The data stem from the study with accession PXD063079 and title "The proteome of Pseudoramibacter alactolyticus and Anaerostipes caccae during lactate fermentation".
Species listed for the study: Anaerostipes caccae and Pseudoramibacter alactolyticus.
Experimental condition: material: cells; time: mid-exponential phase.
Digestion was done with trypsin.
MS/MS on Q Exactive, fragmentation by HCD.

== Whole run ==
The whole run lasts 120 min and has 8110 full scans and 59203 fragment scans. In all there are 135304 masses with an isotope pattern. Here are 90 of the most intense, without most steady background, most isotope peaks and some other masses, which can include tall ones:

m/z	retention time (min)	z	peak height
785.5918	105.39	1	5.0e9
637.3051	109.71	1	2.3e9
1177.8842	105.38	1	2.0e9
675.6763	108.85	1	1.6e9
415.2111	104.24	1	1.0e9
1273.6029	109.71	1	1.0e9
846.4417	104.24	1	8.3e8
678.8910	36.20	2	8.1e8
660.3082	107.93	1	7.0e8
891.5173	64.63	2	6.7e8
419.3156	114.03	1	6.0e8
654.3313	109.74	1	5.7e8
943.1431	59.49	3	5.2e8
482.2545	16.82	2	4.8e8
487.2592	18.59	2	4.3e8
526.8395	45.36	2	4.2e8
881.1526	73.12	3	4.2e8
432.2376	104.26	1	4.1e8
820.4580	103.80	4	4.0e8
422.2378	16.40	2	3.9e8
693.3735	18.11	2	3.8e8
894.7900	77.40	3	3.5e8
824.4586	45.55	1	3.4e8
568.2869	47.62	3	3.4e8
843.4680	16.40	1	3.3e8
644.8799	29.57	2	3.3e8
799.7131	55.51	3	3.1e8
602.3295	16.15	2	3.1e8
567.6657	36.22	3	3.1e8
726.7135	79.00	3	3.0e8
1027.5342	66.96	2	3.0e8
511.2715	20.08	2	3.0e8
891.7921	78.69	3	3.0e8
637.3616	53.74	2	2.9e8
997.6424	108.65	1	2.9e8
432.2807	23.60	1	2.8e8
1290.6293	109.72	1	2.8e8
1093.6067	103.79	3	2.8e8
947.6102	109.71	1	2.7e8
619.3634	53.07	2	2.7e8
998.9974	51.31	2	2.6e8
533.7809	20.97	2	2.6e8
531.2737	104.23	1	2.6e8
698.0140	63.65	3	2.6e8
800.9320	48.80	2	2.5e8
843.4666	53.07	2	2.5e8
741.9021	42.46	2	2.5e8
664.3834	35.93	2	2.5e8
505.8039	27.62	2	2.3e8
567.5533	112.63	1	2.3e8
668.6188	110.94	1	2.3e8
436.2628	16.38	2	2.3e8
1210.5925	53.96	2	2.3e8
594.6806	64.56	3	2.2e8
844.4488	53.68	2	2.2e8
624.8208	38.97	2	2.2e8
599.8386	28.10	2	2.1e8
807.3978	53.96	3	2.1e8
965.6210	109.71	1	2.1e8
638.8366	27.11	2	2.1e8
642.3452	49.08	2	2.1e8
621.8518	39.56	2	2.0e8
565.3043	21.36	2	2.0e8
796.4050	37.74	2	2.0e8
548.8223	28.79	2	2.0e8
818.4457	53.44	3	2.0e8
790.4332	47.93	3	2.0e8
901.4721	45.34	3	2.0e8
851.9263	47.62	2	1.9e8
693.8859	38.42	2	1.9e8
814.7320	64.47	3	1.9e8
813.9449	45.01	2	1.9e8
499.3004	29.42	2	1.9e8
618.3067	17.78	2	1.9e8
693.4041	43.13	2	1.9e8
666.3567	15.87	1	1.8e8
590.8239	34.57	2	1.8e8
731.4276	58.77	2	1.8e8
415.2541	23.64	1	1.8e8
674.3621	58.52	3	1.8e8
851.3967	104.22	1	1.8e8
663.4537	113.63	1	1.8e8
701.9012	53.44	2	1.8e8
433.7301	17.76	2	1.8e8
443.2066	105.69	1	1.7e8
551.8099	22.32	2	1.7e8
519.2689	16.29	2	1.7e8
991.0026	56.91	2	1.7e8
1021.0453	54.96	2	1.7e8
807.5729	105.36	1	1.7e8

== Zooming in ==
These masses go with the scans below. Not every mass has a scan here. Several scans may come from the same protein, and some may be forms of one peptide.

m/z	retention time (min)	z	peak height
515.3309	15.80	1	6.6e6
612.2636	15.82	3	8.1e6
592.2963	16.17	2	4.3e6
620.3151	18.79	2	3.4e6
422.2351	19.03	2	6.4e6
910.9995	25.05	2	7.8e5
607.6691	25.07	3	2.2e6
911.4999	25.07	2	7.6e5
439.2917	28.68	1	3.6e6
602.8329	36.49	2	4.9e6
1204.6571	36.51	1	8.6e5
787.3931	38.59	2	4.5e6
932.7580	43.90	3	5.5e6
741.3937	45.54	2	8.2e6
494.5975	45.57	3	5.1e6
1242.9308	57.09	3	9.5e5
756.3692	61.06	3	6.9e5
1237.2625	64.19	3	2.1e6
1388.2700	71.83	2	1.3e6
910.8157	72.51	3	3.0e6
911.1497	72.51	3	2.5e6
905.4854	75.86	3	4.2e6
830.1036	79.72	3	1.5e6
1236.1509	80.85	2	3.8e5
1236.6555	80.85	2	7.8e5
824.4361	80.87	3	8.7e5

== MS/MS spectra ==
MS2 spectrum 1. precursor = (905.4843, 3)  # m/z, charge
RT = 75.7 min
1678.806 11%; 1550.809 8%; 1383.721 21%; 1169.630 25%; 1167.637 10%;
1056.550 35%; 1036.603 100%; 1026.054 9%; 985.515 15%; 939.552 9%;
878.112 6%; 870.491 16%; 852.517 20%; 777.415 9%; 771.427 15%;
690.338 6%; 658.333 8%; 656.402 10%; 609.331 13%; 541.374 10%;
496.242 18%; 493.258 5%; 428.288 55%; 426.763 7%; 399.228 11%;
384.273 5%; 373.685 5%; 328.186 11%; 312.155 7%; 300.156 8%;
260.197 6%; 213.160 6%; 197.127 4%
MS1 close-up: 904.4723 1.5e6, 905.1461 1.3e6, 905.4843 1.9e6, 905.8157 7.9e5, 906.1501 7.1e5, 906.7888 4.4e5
Shortlist:
  NKGVQMLVDAIVDYMPSPVDIPAIK as its M+1 isotope, 99%
Source protein: Elongation factor G (fusA, E6MHN5)
Ions assigned: 1036.603 (y10+), 428.288 (y4+), 1056.550 (b10+), 1169.630 (b11+), 1383.721 (b13+), 852.517 (y8+), 496.242 (int(PSPVD)), 870.491 (b8+), 985.515 (b9+), 771.427 (b7+), 399.228 (b4+), 328.186 (int(LVD)), 1167.637 (y11+), 541.374 (y5+), 656.402 (y6+), 939.552 (y9+), 658.333 (b6+), 300.156 (int(DAI)), 426.763 (y8++), 312.155 (int(PVD)), 213.160 (int(LV)), 260.197 (y2+), 493.258 (b9++), 197.127 (int(PV))

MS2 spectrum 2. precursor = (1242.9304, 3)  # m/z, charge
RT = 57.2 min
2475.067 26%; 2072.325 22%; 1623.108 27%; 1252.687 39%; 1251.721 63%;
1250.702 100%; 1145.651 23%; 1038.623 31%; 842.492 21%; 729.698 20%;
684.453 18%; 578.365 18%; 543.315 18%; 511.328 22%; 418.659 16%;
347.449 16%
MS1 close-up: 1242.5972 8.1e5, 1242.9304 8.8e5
Shortlist:
  DTATGDTLC(cam)DPDHPIILESM(ox)EFPDPVISVAVEPK as its M+2 isotope, 40%
  DTATGDTLC(cam)DPDH(ox)PIILESMEFPDPVISVAVEPK as its M+2 isotope, 5%
  DTATGDTLC(cam)DP(ox)DHPIILESMEFPDPVISVAVEPK as its M+2 isotope, 5%
  DTATGDTLC(cam)DPDHP(ox)IILESMEFPDPVISVAVEPK as its M+2 isotope, 5%
These differ only in where the modification sits.
Source protein: Elongation factor G (fusA, E6MHN5), if the peptide is right
Ions assigned (top candidate): 1250.702 (y12+), 1038.623 (y10+), 2475.067 (b22+), 842.492 (y8+), 543.315 (y5+)

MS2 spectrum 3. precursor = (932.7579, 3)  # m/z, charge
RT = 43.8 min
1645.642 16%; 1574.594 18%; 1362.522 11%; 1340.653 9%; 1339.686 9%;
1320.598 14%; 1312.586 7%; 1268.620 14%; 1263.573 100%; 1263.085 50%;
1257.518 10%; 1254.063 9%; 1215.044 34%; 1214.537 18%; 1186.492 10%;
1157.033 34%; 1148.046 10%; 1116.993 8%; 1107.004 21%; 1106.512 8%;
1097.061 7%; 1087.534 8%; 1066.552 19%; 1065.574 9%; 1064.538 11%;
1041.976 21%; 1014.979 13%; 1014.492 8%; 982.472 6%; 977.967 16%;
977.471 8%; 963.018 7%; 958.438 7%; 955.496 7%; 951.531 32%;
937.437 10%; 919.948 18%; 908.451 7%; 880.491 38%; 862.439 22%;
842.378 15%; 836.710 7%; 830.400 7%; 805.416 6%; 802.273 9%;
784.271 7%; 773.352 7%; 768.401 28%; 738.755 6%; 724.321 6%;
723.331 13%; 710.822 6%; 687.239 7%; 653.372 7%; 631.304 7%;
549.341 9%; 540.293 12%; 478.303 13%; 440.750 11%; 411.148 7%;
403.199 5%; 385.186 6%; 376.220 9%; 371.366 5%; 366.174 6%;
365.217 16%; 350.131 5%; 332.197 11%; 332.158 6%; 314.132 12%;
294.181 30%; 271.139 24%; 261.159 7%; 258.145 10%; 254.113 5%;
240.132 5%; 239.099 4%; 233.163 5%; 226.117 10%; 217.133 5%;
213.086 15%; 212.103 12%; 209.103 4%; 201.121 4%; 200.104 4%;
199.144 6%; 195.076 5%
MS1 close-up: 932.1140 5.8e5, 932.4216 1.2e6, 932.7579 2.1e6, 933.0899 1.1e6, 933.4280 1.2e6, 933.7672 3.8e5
Shortlist:
  GVNPDTEEDDERVASDDAPFSALAFK as its M+1 isotope, 90%
  GVN(deam)PDTEEDDERVASDDAPFSALAFK, 10%
Deamidation and a 13C precursor both add about 1 Da.
Source protein: Elongation factor G (fusA, E6MHN5)
Ions assigned (top candidate): 1263.085 (y23++), 880.491 (y8+), 1215.044 (y22++ iso1), 1157.033 (y21++), 951.531 (y9+), 294.181 (y2+), 271.139 (b3+), 862.439 (y16++), 1041.976 (y19++), 1066.552 (y10+), 919.948 (y17++), 1214.537 (y22++), 977.967 (y18++ iso1), 365.217 (y3+), 842.378 (y23+++), 1268.620 (y12+), 478.303 (y4+), 332.197 (int(LAF)), 440.750 (y8++), 258.145 (int(VAS)), 1148.046 (y21-H2O++), 1254.063 (y23-H2O++), 549.341 (y5+), 977.471 (y18++), 1106.512 (y20++), 240.132 (int(VAS-H2O)), 254.113 (b3-NH3+), 403.199 (int(APFS))

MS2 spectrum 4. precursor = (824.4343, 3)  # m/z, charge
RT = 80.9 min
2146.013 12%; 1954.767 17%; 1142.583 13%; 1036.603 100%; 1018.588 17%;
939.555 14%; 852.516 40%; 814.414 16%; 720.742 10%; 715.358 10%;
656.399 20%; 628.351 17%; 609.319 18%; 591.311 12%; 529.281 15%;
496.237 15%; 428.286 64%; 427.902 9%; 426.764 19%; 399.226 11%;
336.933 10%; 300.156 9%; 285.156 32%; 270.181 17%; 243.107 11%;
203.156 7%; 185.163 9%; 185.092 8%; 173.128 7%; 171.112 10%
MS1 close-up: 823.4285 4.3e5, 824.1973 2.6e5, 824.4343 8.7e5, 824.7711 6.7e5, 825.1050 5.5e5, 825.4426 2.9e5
Shortlist:
  GVQMLVDAIVDYMPSPVDIPAIK, 90%
Source protein: Elongation factor G (fusA, E6MHN5)
Ions assigned: 1036.603 (y10+), 428.286 (y4+), 852.516 (y8+), 285.156 (b3+), 656.399 (y6+), 426.764 (y8++), 628.351 (b6+), 1018.588 (y10-H2O+), 814.414 (b8+), 529.281 (b5+), 496.237 (int(PSPVD)), 939.555 (y9+), 399.226 (int(LVDA)), 300.156 (int(DAI)), 185.092 (int(PS))

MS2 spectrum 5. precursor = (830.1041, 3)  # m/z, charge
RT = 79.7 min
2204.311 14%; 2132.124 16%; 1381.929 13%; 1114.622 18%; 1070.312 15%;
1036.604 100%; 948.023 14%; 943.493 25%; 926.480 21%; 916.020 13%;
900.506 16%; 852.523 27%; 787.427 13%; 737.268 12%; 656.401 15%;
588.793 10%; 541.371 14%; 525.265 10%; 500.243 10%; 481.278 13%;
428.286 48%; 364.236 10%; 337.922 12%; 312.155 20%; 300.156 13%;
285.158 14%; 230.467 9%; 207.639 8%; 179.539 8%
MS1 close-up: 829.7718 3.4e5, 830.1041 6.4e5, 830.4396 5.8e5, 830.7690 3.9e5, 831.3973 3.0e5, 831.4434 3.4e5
Shortlist:
  GVQM(ox)LVDAIVDYMPSPVDIPAIK as its M+1 isotope, 85%
Source protein: Elongation factor G (fusA, E6MHN5)
Ions assigned: 1036.604 (y10+), 428.286 (y4+), 852.523 (y8+), 943.493 (b9+), 926.480 (b9-NH3+), 312.155 (int(PVD)), 656.401 (y6+), 541.371 (y5+), 285.158 (b3+), 300.156 (int(DAI)), 481.278 (b5-CH4SO+)

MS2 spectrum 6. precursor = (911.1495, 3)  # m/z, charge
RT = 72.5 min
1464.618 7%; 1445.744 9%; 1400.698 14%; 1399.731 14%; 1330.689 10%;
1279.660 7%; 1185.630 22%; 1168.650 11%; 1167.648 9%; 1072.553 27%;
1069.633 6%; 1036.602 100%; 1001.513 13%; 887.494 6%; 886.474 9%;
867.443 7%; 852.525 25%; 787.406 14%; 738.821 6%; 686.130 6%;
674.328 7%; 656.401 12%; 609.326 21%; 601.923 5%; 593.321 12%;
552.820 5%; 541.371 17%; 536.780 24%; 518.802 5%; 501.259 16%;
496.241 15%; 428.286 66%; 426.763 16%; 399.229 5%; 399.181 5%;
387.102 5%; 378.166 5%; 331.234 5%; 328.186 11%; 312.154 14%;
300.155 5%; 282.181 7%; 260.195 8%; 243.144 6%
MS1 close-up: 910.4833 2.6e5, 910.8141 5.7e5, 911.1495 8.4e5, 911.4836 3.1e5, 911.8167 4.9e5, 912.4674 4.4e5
Shortlist:
  NKGVQM(ox)LVDAIVDYMPSPVDIPAIK as its M+2 isotope, 99%
Source protein: Elongation factor G (fusA, E6MHN5)
Ions assigned: 1036.602 (y10+), 428.286 (y4+), 1072.553 (b10+), 852.525 (y8+), 536.780 (b10++), 1185.630 (b11+), 609.326 (int(PSPVDI)), 541.371 (y5+), 426.763 (y8++), 501.259 (b9++), 496.241 (int(PSPVD)), 1399.731 (b13+), 787.406 (b7+), 312.154 (int(PVD)), 1001.513 (b9+), 656.401 (y6+), 593.321 (b11++), 328.186 (int(LVD)), 1168.650 (y11+ iso1), 1330.689 (y12+), 1167.648 (y11+), 1445.744 (y13+), 886.474 (b8+), 260.195 (y2+), 282.181 (int(IPA)), 674.328 (b6+), 243.144 (b2+), 399.229 (b4+), 518.802 (y10++), 300.155 (int(DAI)), 378.166 (int(VDY)), 331.234 (y3+)

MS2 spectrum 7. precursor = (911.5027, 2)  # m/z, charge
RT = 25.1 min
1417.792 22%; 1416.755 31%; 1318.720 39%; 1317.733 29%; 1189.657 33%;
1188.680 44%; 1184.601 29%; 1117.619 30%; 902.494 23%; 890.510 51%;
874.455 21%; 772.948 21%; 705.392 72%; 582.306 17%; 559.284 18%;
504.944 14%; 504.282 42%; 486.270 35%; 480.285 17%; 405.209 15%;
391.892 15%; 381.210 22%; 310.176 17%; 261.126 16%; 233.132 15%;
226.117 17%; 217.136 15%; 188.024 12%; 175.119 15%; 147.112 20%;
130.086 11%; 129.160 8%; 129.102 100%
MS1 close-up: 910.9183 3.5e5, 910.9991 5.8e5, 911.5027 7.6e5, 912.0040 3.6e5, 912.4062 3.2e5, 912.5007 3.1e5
Shortlist:
  EFKVEANIGKPQVAYK as its M+1 isotope, 99%
Source protein: Elongation factor G (fusA, E6MHN5)
Ions assigned: 129.102 (y1-H2O+), 705.392 (y6+), 890.510 (y8+), 1188.680 (y11+), 504.282 (b4+), 486.270 (b4-H2O+), 1117.619 (y10+), 1317.733 (y12+), 902.494 (parent-NH3++), 381.210 (y3+), 772.948 (y14++), 147.112 (y1+), 559.284 (int(PQVAY)), 480.285 (y4+), 310.176 (y2+), 226.117 (int(PQ)), 405.209 (b3+), 130.086 (y1-NH3+)

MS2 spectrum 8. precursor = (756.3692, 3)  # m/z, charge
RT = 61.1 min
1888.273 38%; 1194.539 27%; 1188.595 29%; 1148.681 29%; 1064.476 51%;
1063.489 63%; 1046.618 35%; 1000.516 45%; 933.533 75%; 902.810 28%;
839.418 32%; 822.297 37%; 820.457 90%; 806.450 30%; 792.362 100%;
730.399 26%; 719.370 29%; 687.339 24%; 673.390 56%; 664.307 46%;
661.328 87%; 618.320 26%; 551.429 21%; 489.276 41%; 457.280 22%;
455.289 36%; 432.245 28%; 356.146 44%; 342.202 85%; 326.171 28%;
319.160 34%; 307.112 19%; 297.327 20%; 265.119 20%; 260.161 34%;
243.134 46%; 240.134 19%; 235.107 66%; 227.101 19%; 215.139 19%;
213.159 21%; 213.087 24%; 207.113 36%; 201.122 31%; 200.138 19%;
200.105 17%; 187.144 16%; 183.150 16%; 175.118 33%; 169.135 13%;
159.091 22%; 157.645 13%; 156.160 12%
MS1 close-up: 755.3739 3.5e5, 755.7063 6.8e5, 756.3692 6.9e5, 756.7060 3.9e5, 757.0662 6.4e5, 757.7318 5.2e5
Shortlist:
  LEVLVPEEYMGDVMGDINSR as its M+1 isotope, 90%
Source protein: Elongation factor G (fusA, E6MHN5)
Ions assigned: 792.362 (y7+), 661.328 (y6+), 342.202 (b3+), 1063.489 (y10+), 243.134 (b2+), 356.146 (int(PEE)), 489.276 (y4+), 455.289 (b4+), 175.118 (y1+), 326.171 (int(VPE)), 1194.539 (y11+), 215.139 (a2+)

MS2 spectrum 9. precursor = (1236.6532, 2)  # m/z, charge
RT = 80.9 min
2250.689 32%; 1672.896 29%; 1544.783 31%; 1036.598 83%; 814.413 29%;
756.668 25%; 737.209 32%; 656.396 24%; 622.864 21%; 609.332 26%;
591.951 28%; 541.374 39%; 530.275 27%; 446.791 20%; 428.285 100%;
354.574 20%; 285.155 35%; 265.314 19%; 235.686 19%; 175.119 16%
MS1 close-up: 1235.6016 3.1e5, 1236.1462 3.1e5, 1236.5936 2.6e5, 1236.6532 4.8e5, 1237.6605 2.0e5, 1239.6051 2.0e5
Shortlist:
  GVQMLVDAIVDYMPSPVDIPAIK as its M+1 isotope, 90%
Source protein: Elongation factor G (fusA, E6MHN5)
Ions assigned: 428.285 (y4+), 1036.598 (y10+), 541.374 (y5+), 285.155 (b3+), 1544.783 (y14+), 814.413 (b8+), 656.396 (y6+)

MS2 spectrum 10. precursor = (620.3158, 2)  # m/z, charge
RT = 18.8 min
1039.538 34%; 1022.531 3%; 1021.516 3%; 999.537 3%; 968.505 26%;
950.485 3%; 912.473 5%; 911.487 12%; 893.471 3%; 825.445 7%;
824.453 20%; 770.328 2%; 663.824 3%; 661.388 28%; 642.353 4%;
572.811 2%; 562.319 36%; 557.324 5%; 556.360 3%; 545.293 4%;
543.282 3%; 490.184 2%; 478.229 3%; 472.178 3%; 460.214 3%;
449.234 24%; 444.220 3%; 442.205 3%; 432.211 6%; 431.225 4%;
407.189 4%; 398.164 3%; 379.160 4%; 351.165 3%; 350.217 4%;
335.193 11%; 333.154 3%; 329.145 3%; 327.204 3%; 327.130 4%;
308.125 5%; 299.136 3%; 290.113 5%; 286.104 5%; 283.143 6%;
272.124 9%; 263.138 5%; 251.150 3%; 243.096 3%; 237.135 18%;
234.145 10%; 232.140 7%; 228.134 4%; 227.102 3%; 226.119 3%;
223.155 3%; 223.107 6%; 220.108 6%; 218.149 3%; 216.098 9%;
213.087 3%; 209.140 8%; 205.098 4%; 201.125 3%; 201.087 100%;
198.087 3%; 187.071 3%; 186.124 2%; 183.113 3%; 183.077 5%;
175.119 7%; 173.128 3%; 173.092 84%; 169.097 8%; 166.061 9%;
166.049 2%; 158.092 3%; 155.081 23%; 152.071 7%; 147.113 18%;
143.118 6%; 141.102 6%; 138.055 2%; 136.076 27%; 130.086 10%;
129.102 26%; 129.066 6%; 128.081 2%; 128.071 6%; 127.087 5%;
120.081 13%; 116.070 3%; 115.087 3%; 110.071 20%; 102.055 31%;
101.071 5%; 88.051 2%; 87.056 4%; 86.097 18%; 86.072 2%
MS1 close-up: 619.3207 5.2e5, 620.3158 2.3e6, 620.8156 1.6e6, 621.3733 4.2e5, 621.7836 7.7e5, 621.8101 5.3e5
Shortlist:
  AEAGSYVLNTSK, 99%
Source protein: Elongation factor G (fusA, E6MHN5)
Ions assigned: 201.087 (b2+), 173.092 (a2+), 562.319 (y5+), 1039.538 (y10+), 102.055 (immonium E), 661.388 (y6+), 136.076 (immonium Y), 129.102 (y1-H2O+), 968.505 (y9+), 449.234 (y4+), 824.453 (y7+), 147.113 (y1+), 86.097 (immonium L/I), 911.487 (y8+), 335.193 (y3+), 234.145 (y2+), 130.086 (y1-NH3+), 272.124 (b3+), 216.098 (int(NT)), 432.211 (y4-NH3+), 129.066 (int(AG)), 101.071 (int(AG-CO)), 290.113 (int(GSY-H2O)), 308.125 (int(GSY)), 183.077 (b2-H2O+), 263.138 (int(YV)), 228.134 (int(LN)), 87.056 (immonium N), 545.293 (y5-NH3+), 379.160 (int(AGSY)), 431.225 (y4-H2O+), 398.164 (b5-H2O+), 327.204 (int(VLN)), 950.485 (y9-H2O+), 329.145 (b4+), 198.087 (int(NT-H2O)), 893.471 (y8-H2O+)

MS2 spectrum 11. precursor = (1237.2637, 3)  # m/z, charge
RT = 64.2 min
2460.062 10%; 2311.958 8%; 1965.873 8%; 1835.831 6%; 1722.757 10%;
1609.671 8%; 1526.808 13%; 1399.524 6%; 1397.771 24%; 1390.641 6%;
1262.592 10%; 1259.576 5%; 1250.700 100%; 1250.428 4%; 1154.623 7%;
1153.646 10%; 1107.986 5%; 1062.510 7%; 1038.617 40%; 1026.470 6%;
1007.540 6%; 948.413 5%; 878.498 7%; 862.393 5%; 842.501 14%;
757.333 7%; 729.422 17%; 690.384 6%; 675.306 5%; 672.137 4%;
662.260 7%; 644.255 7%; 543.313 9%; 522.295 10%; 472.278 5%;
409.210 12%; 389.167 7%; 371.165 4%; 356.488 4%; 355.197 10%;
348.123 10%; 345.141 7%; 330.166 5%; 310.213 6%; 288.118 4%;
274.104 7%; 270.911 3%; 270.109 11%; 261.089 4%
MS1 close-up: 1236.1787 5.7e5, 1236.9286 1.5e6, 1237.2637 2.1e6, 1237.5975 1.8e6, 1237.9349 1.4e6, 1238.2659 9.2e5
Shortlist:
  DTATGDTLC(cam)DPDHPIILESMEFPDPVISVAVEPK as its M+1 isotope, 99%
Source protein: Elongation factor G (fusA, E6MHN5)
Ions assigned: 1250.700 (y12+), 1038.617 (y10+), 1397.771 (y13+), 729.422 (y7+), 842.501 (y8+), 1526.808 (y14+), 409.210 (int(PDPV)), 270.109 (b3-H2O+), 522.295 (int(PDPVI)), 1722.757 (b16+), 355.197 (y3-H2O+), 1153.646 (y11+), 348.123 (int(ESM)), 543.313 (y5+), 1609.671 (b15+), 644.255 (b7-H2O+), 345.141 (int(ATGD)), 662.260 (b7+), 274.104 (int(TGD)), 389.167 (b4+), 757.333 (b8-H2O+), 1835.831 (b17+), 1399.524 (b13+), 310.213 (int(PVI)), 1026.470 (b19++), 690.384 (y13-H2O++), 330.166 (int(DTL)), 472.278 (y4+), 261.089 (int(ME)), 288.118 (b3+)

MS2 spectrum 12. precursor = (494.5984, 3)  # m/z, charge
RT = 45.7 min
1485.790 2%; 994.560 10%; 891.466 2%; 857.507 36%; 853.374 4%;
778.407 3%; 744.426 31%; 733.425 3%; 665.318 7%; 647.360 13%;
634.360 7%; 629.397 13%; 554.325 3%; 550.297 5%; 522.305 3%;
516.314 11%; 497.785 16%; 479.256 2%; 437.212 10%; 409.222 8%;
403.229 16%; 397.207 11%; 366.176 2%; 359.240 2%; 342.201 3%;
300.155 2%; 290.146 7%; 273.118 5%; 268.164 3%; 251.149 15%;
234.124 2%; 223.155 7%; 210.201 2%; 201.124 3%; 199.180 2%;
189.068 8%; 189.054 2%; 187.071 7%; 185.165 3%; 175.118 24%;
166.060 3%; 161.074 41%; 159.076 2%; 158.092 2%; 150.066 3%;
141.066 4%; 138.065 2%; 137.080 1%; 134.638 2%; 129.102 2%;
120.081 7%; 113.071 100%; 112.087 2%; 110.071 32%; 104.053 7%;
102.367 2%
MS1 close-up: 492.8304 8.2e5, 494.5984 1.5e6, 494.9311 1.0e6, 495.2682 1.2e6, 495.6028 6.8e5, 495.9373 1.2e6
Shortlist:
  GMGELHLDIIIDR, 99%
Source protein: Elongation factor G (fusA, E6MHN5)
Ions assigned: 161.074 (a2+), 857.507 (y7+), 110.071 (immonium H), 744.426 (y6+), 175.118 (y1+), 403.229 (y3+), 497.785 (y8++), 251.149 (int(LH)), 647.360 (y11++), 629.397 (y5+), 516.314 (y4+), 994.560 (y8+), 437.212 (int(GELH)), 189.068 (b2+), 104.053 (immonium M), 187.071 (int(GE)), 223.155 (int(LH-CO)), 290.146 (y2+), 273.118 (y2-NH3+), 853.374 (b8+), 342.201 (int(LDI)), 554.325 (y9++), 159.076 (int(GE-CO)), 112.087 (immonium R-NH3), 300.155 (int(GEL)), 366.176 (int(HLD)), 158.092 (y1-NH3+), 479.256 (int(LHLD))

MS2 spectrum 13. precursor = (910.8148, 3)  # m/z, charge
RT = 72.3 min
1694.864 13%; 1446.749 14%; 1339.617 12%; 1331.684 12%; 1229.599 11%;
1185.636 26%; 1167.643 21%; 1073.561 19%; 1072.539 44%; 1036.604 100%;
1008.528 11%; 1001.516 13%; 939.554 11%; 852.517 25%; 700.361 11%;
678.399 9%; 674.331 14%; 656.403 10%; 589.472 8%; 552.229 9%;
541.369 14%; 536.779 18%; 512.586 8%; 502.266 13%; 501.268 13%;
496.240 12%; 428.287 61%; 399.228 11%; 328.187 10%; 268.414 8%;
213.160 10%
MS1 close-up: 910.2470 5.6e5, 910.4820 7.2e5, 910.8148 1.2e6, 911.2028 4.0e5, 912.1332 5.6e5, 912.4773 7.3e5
Shortlist:
  NKGVQM(ox)LVDAIVDYMPSPVDIPAIK as its M+1 isotope, 99%
Source protein: Elongation factor G (fusA, E6MHN5)
Ions assigned: 1036.604 (y10+), 428.287 (y4+), 1072.539 (b10+), 1185.636 (b11+), 852.517 (y8+), 1167.643 (y11+), 536.779 (b10++), 674.331 (b6+), 541.369 (y5+), 1001.516 (b9+), 496.240 (int(PSPVD)), 700.361 (b13++), 939.554 (y9+), 399.228 (b4+), 328.187 (int(LVD)), 656.403 (y6+), 213.160 (int(LV))

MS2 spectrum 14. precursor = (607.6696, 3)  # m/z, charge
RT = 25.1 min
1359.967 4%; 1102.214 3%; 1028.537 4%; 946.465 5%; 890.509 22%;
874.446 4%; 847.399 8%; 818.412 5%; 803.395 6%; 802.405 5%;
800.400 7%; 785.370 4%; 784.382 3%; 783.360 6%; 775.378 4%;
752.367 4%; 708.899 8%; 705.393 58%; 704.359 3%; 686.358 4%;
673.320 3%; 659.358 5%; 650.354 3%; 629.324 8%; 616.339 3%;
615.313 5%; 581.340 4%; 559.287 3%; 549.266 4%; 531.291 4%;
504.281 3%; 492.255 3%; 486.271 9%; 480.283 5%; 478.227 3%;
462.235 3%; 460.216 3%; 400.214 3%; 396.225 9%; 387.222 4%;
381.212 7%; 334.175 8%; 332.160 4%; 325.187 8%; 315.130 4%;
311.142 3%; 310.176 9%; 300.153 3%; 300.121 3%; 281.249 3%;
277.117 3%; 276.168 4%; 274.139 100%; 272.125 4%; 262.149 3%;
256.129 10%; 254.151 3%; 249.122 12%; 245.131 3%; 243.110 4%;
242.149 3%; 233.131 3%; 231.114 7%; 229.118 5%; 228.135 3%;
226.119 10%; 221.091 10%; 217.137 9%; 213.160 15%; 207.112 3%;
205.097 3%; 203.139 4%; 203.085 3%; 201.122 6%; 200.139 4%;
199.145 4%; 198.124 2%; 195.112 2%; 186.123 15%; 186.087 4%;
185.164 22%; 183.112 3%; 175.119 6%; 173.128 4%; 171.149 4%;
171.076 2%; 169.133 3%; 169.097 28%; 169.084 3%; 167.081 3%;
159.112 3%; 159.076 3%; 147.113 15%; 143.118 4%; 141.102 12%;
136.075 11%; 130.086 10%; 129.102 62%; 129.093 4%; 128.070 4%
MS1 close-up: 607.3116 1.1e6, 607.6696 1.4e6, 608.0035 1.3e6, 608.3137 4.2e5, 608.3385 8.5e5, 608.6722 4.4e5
Shortlist:
  EFKVEANIGKPQVAYK, 99%
Source protein: Elongation factor G (fusA, E6MHN5)
Ions assigned: 129.102 (y1-H2O+), 705.393 (y6+), 890.509 (y8+), 147.113 (y1+), 249.122 (a2+), 136.075 (immonium Y), 130.086 (y1-NH3+), 486.271 (b4-H2O+), 396.225 (int(PQVA)), 310.176 (y2+), 325.187 (int(PQV)), 708.899 (y13++), 334.175 (int(VAY)), 800.400 (b7-H2O+), 381.212 (y3+), 659.358 (y12++), 615.313 (b5-H2O+), 480.283 (y4+), 818.412 (b7+), 315.130 (int(EAN)), 686.358 (b6-H2O+), 504.281 (b4+), 650.354 (y12-H2O++), 704.359 (b6+), 559.287 (int(PQVAY)), 300.153 (int(VEA)), 277.117 (b2+), 462.235 (int(QVAY))

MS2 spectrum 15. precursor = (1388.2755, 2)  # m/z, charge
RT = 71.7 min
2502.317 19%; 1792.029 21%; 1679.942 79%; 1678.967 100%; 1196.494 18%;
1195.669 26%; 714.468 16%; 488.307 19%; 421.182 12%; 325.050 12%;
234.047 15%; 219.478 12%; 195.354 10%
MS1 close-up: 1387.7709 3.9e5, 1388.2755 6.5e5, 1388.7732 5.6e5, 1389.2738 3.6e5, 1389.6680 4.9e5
Shortlist:
  LGTNPVC(cam)IQLPIGAEHGFVGIIDLIK as its M+1 isotope, 55%
Source protein: Elongation factor G (fusA, E6MHN5), if the peptide is right
Ions assigned: 1678.967 (y16+), 1792.029 (y17+), 488.307 (y4+), 714.468 (y6+)

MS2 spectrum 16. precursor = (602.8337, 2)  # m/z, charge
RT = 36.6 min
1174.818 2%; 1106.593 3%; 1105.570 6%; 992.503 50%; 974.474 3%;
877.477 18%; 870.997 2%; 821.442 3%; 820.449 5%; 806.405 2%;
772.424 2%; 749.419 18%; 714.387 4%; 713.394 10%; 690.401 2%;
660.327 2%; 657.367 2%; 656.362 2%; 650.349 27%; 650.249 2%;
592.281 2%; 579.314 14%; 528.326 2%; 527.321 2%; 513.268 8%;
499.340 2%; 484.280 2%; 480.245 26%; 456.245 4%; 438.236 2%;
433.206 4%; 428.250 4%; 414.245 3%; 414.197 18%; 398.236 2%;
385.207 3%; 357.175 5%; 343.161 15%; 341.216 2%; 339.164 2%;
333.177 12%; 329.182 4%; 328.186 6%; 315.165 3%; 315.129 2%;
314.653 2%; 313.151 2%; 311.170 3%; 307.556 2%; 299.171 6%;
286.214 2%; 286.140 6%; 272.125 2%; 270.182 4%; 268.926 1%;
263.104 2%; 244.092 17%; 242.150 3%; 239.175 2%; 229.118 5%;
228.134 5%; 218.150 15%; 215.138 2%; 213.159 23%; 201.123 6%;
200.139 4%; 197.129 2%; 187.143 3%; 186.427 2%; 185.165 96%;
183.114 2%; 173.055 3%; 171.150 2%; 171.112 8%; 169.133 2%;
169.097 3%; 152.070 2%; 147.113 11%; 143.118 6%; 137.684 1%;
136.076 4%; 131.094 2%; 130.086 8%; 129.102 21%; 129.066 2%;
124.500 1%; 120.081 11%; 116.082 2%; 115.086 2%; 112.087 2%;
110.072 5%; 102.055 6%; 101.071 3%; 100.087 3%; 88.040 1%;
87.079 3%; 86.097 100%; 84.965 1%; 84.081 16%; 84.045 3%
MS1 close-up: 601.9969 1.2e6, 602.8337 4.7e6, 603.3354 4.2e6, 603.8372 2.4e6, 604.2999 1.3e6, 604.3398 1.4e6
Shortlist:
  VLDGAVAVFDAK, 99%
Source protein: Elongation factor G (fusA, E6MHN5)
Ions assigned: 86.097 (immonium L/I), 185.165 (a2+), 992.503 (y10+), 650.349 (y6+), 480.245 (y4+), 213.159 (b2+), 129.102 (y1-H2O+), 749.419 (y7+), 877.477 (y9+), 244.092 (int(DGA)), 84.081 (immonium K-NH3), 218.150 (y2+), 343.161 (int(DGAV)), 579.314 (y5+), 333.177 (y3+), 120.081 (immonium F), 147.113 (y1+), 130.086 (y1-NH3+), 171.112 (int(AV)), 299.171 (int(GAVA)), 143.118 (int(AV-CO)), 328.186 (b3+), 286.140 (int(LDG)), 201.123 (y2-NH3+), 357.175 (int(LDGA)), 228.134 (int(GAV)), 229.118 (int(LD)), 820.449 (y8+), 433.206 (int(AVFD)), 270.182 (int(VAV)), 456.245 (b5+), 200.139 (y2-H2O+), 428.250 (a5+), 385.207 (b4+), 101.071 (int(GA-CO)), 315.165 (y3-H2O+), 242.150 (int(AVA)), 173.055 (int(DG)), 129.066 (int(GA)), 263.104 (int(FD)), 438.236 (b5-H2O+), 341.216 (int(AVAV)), 88.040 (immonium D)

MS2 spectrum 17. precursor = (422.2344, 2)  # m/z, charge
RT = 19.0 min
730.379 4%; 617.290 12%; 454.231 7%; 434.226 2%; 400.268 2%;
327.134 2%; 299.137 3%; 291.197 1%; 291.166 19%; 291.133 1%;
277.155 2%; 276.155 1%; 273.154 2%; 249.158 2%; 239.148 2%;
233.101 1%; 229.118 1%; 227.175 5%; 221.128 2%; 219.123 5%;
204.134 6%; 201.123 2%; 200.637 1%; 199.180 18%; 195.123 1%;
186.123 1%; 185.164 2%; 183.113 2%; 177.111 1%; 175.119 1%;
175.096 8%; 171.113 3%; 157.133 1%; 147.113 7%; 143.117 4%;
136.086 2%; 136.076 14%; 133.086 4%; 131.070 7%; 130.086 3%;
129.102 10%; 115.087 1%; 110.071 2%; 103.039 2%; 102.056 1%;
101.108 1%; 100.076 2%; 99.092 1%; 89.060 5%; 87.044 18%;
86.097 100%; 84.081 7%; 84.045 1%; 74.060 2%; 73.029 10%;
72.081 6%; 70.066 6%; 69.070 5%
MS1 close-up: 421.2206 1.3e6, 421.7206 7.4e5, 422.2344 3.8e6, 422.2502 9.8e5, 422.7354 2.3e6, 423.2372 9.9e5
Shortlist:
  ILYYSGK, 99%
Source protein: Elongation factor G (fusA, E6MHN5)
Ions assigned: 86.097 (immonium L/I), 291.166 (y3+), 199.180 (a2+), 136.076 (immonium Y), 617.290 (y5+), 129.102 (y1-H2O+), 454.231 (y4+), 147.113 (y1+), 84.081 (immonium K-NH3), 204.134 (y2+), 227.175 (b2+), 730.379 (y6+), 299.137 (int(YY-CO)), 130.086 (y1-NH3+), 277.155 (int(LY)), 249.158 (int(LY-CO)), 273.154 (y3-H2O+), 327.134 (int(YY)), 186.123 (y2-H2O+), 101.108 (immonium K)

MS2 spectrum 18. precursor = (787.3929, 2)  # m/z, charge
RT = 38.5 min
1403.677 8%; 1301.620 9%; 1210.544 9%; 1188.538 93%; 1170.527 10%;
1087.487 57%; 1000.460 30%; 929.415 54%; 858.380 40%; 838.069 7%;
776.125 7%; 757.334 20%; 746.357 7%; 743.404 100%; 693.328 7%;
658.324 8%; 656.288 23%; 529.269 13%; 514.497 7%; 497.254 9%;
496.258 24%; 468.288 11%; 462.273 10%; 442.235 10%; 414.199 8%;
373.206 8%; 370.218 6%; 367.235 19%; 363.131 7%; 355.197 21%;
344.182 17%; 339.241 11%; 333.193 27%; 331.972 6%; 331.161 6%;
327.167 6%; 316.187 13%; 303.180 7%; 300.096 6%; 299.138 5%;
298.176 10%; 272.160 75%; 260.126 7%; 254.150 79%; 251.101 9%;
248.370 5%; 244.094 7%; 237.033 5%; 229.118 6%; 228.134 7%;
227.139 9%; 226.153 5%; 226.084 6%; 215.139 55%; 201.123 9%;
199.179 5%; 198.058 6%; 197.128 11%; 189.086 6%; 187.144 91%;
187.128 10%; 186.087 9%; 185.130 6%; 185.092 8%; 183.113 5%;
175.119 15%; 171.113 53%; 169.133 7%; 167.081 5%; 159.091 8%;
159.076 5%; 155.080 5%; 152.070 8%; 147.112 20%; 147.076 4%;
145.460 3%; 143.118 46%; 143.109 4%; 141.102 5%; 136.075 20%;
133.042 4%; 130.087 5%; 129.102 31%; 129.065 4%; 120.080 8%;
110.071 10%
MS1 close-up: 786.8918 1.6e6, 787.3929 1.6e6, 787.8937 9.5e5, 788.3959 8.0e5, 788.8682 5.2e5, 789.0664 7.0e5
Shortlist:
  GITITSAATTC(cam)YWK as its M+1 isotope, 99%
Source protein: Elongation factor G (fusA, E6MHN5)
Ions assigned: 1188.538 (y10+), 187.144 (int(IT-CO)), 254.150 (b3-H2O+), 272.160 (b3+), 1087.487 (y9+), 215.139 (int(IT)), 929.415 (y7+), 171.113 (b2+), 143.118 (a2+), 858.380 (y6+), 129.102 (y1-H2O+), 1000.460 (y8+), 333.193 (y2+), 496.258 (y3+), 656.288 (y4+), 136.075 (immonium Y), 147.112 (y1+), 757.334 (y5+), 367.235 (b4-H2O+), 316.187 (int(TIT)), 197.128 (int(IT-H2O)), 1170.527 (y10-H2O+), 298.176 (int(TIT-H2O)), 1301.620 (y11+), 373.206 (int(ITSA)), 159.091 (immonium W), 693.328 (y12-NH3++), 363.131 (int(TTC(cam))), 260.126 (int(TSA)), 331.161 (int(TSAA)), 189.086 (int(TS)), 130.087 (y1-NH3+), 159.076 (int(SA)), 133.042 (immonium C(cam))

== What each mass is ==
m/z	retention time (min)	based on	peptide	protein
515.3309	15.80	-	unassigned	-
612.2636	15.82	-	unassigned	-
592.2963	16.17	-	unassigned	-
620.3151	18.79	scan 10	AEAGSYVLNTSK	fusA
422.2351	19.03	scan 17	ILYYSGK	fusA
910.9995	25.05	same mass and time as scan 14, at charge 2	EFKVEANIGKPQVAYK	fusA
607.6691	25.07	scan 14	EFKVEANIGKPQVAYK	fusA
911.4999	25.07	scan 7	EFKVEANIGKPQVAYK as its M+1 isotope	fusA
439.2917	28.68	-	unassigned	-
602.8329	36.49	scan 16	VLDGAVAVFDAK	fusA
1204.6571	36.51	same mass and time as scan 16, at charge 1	VLDGAVAVFDAK	fusA
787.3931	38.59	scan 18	GITITSAATTC(cam)YWK as its M+1 isotope	fusA
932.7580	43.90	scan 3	GVNPDTEEDDERVASDDAPFSALAFK as its M+1 isotope	fusA
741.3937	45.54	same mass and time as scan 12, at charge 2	GMGELHLDIIIDR	fusA
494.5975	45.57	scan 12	GMGELHLDIIIDR	fusA
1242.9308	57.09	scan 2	DTATGDTLC(cam)DPDHPIILESM(ox)EFPDPVISVAVEPK as its M+2 isotope (only a guess)	fusA, if the peptide is right
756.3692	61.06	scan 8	LEVLVPEEYMGDVMGDINSR as its M+1 isotope	fusA
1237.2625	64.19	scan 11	DTATGDTLC(cam)DPDHPIILESMEFPDPVISVAVEPK as its M+1 isotope	fusA
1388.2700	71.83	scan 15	LGTNPVC(cam)IQLPIGAEHGFVGIIDLIK as its M+1 isotope (uncertain)	fusA, if the peptide is right
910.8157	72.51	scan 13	NKGVQM(ox)LVDAIVDYMPSPVDIPAIK as its M+1 isotope	fusA
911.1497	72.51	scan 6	NKGVQM(ox)LVDAIVDYMPSPVDIPAIK as its M+2 isotope	fusA
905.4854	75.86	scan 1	NKGVQMLVDAIVDYMPSPVDIPAIK as its M+1 isotope	fusA
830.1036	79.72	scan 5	GVQM(ox)LVDAIVDYMPSPVDIPAIK as its M+1 isotope	fusA
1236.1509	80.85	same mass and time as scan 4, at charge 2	GVQMLVDAIVDYMPSPVDIPAIK	fusA
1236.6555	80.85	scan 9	GVQMLVDAIVDYMPSPVDIPAIK as its M+1 isotope	fusA
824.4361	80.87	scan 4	GVQMLVDAIVDYMPSPVDIPAIK	fusA

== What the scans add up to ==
- Scans 1, 3, 4, 5, 6, 7, 8, 9, 10, 11, 12, 13, 14, 16, 17 and 18: 11 peptides of Elongation factor G (fusA, E6MHN5). These scans cover residues 30-36, 60-73, 98-109, 264-314, 334-345, 381-414, 451-463, 467-482 and 606-625 of its 691 residues. Scans 2 and 15 may belong here too.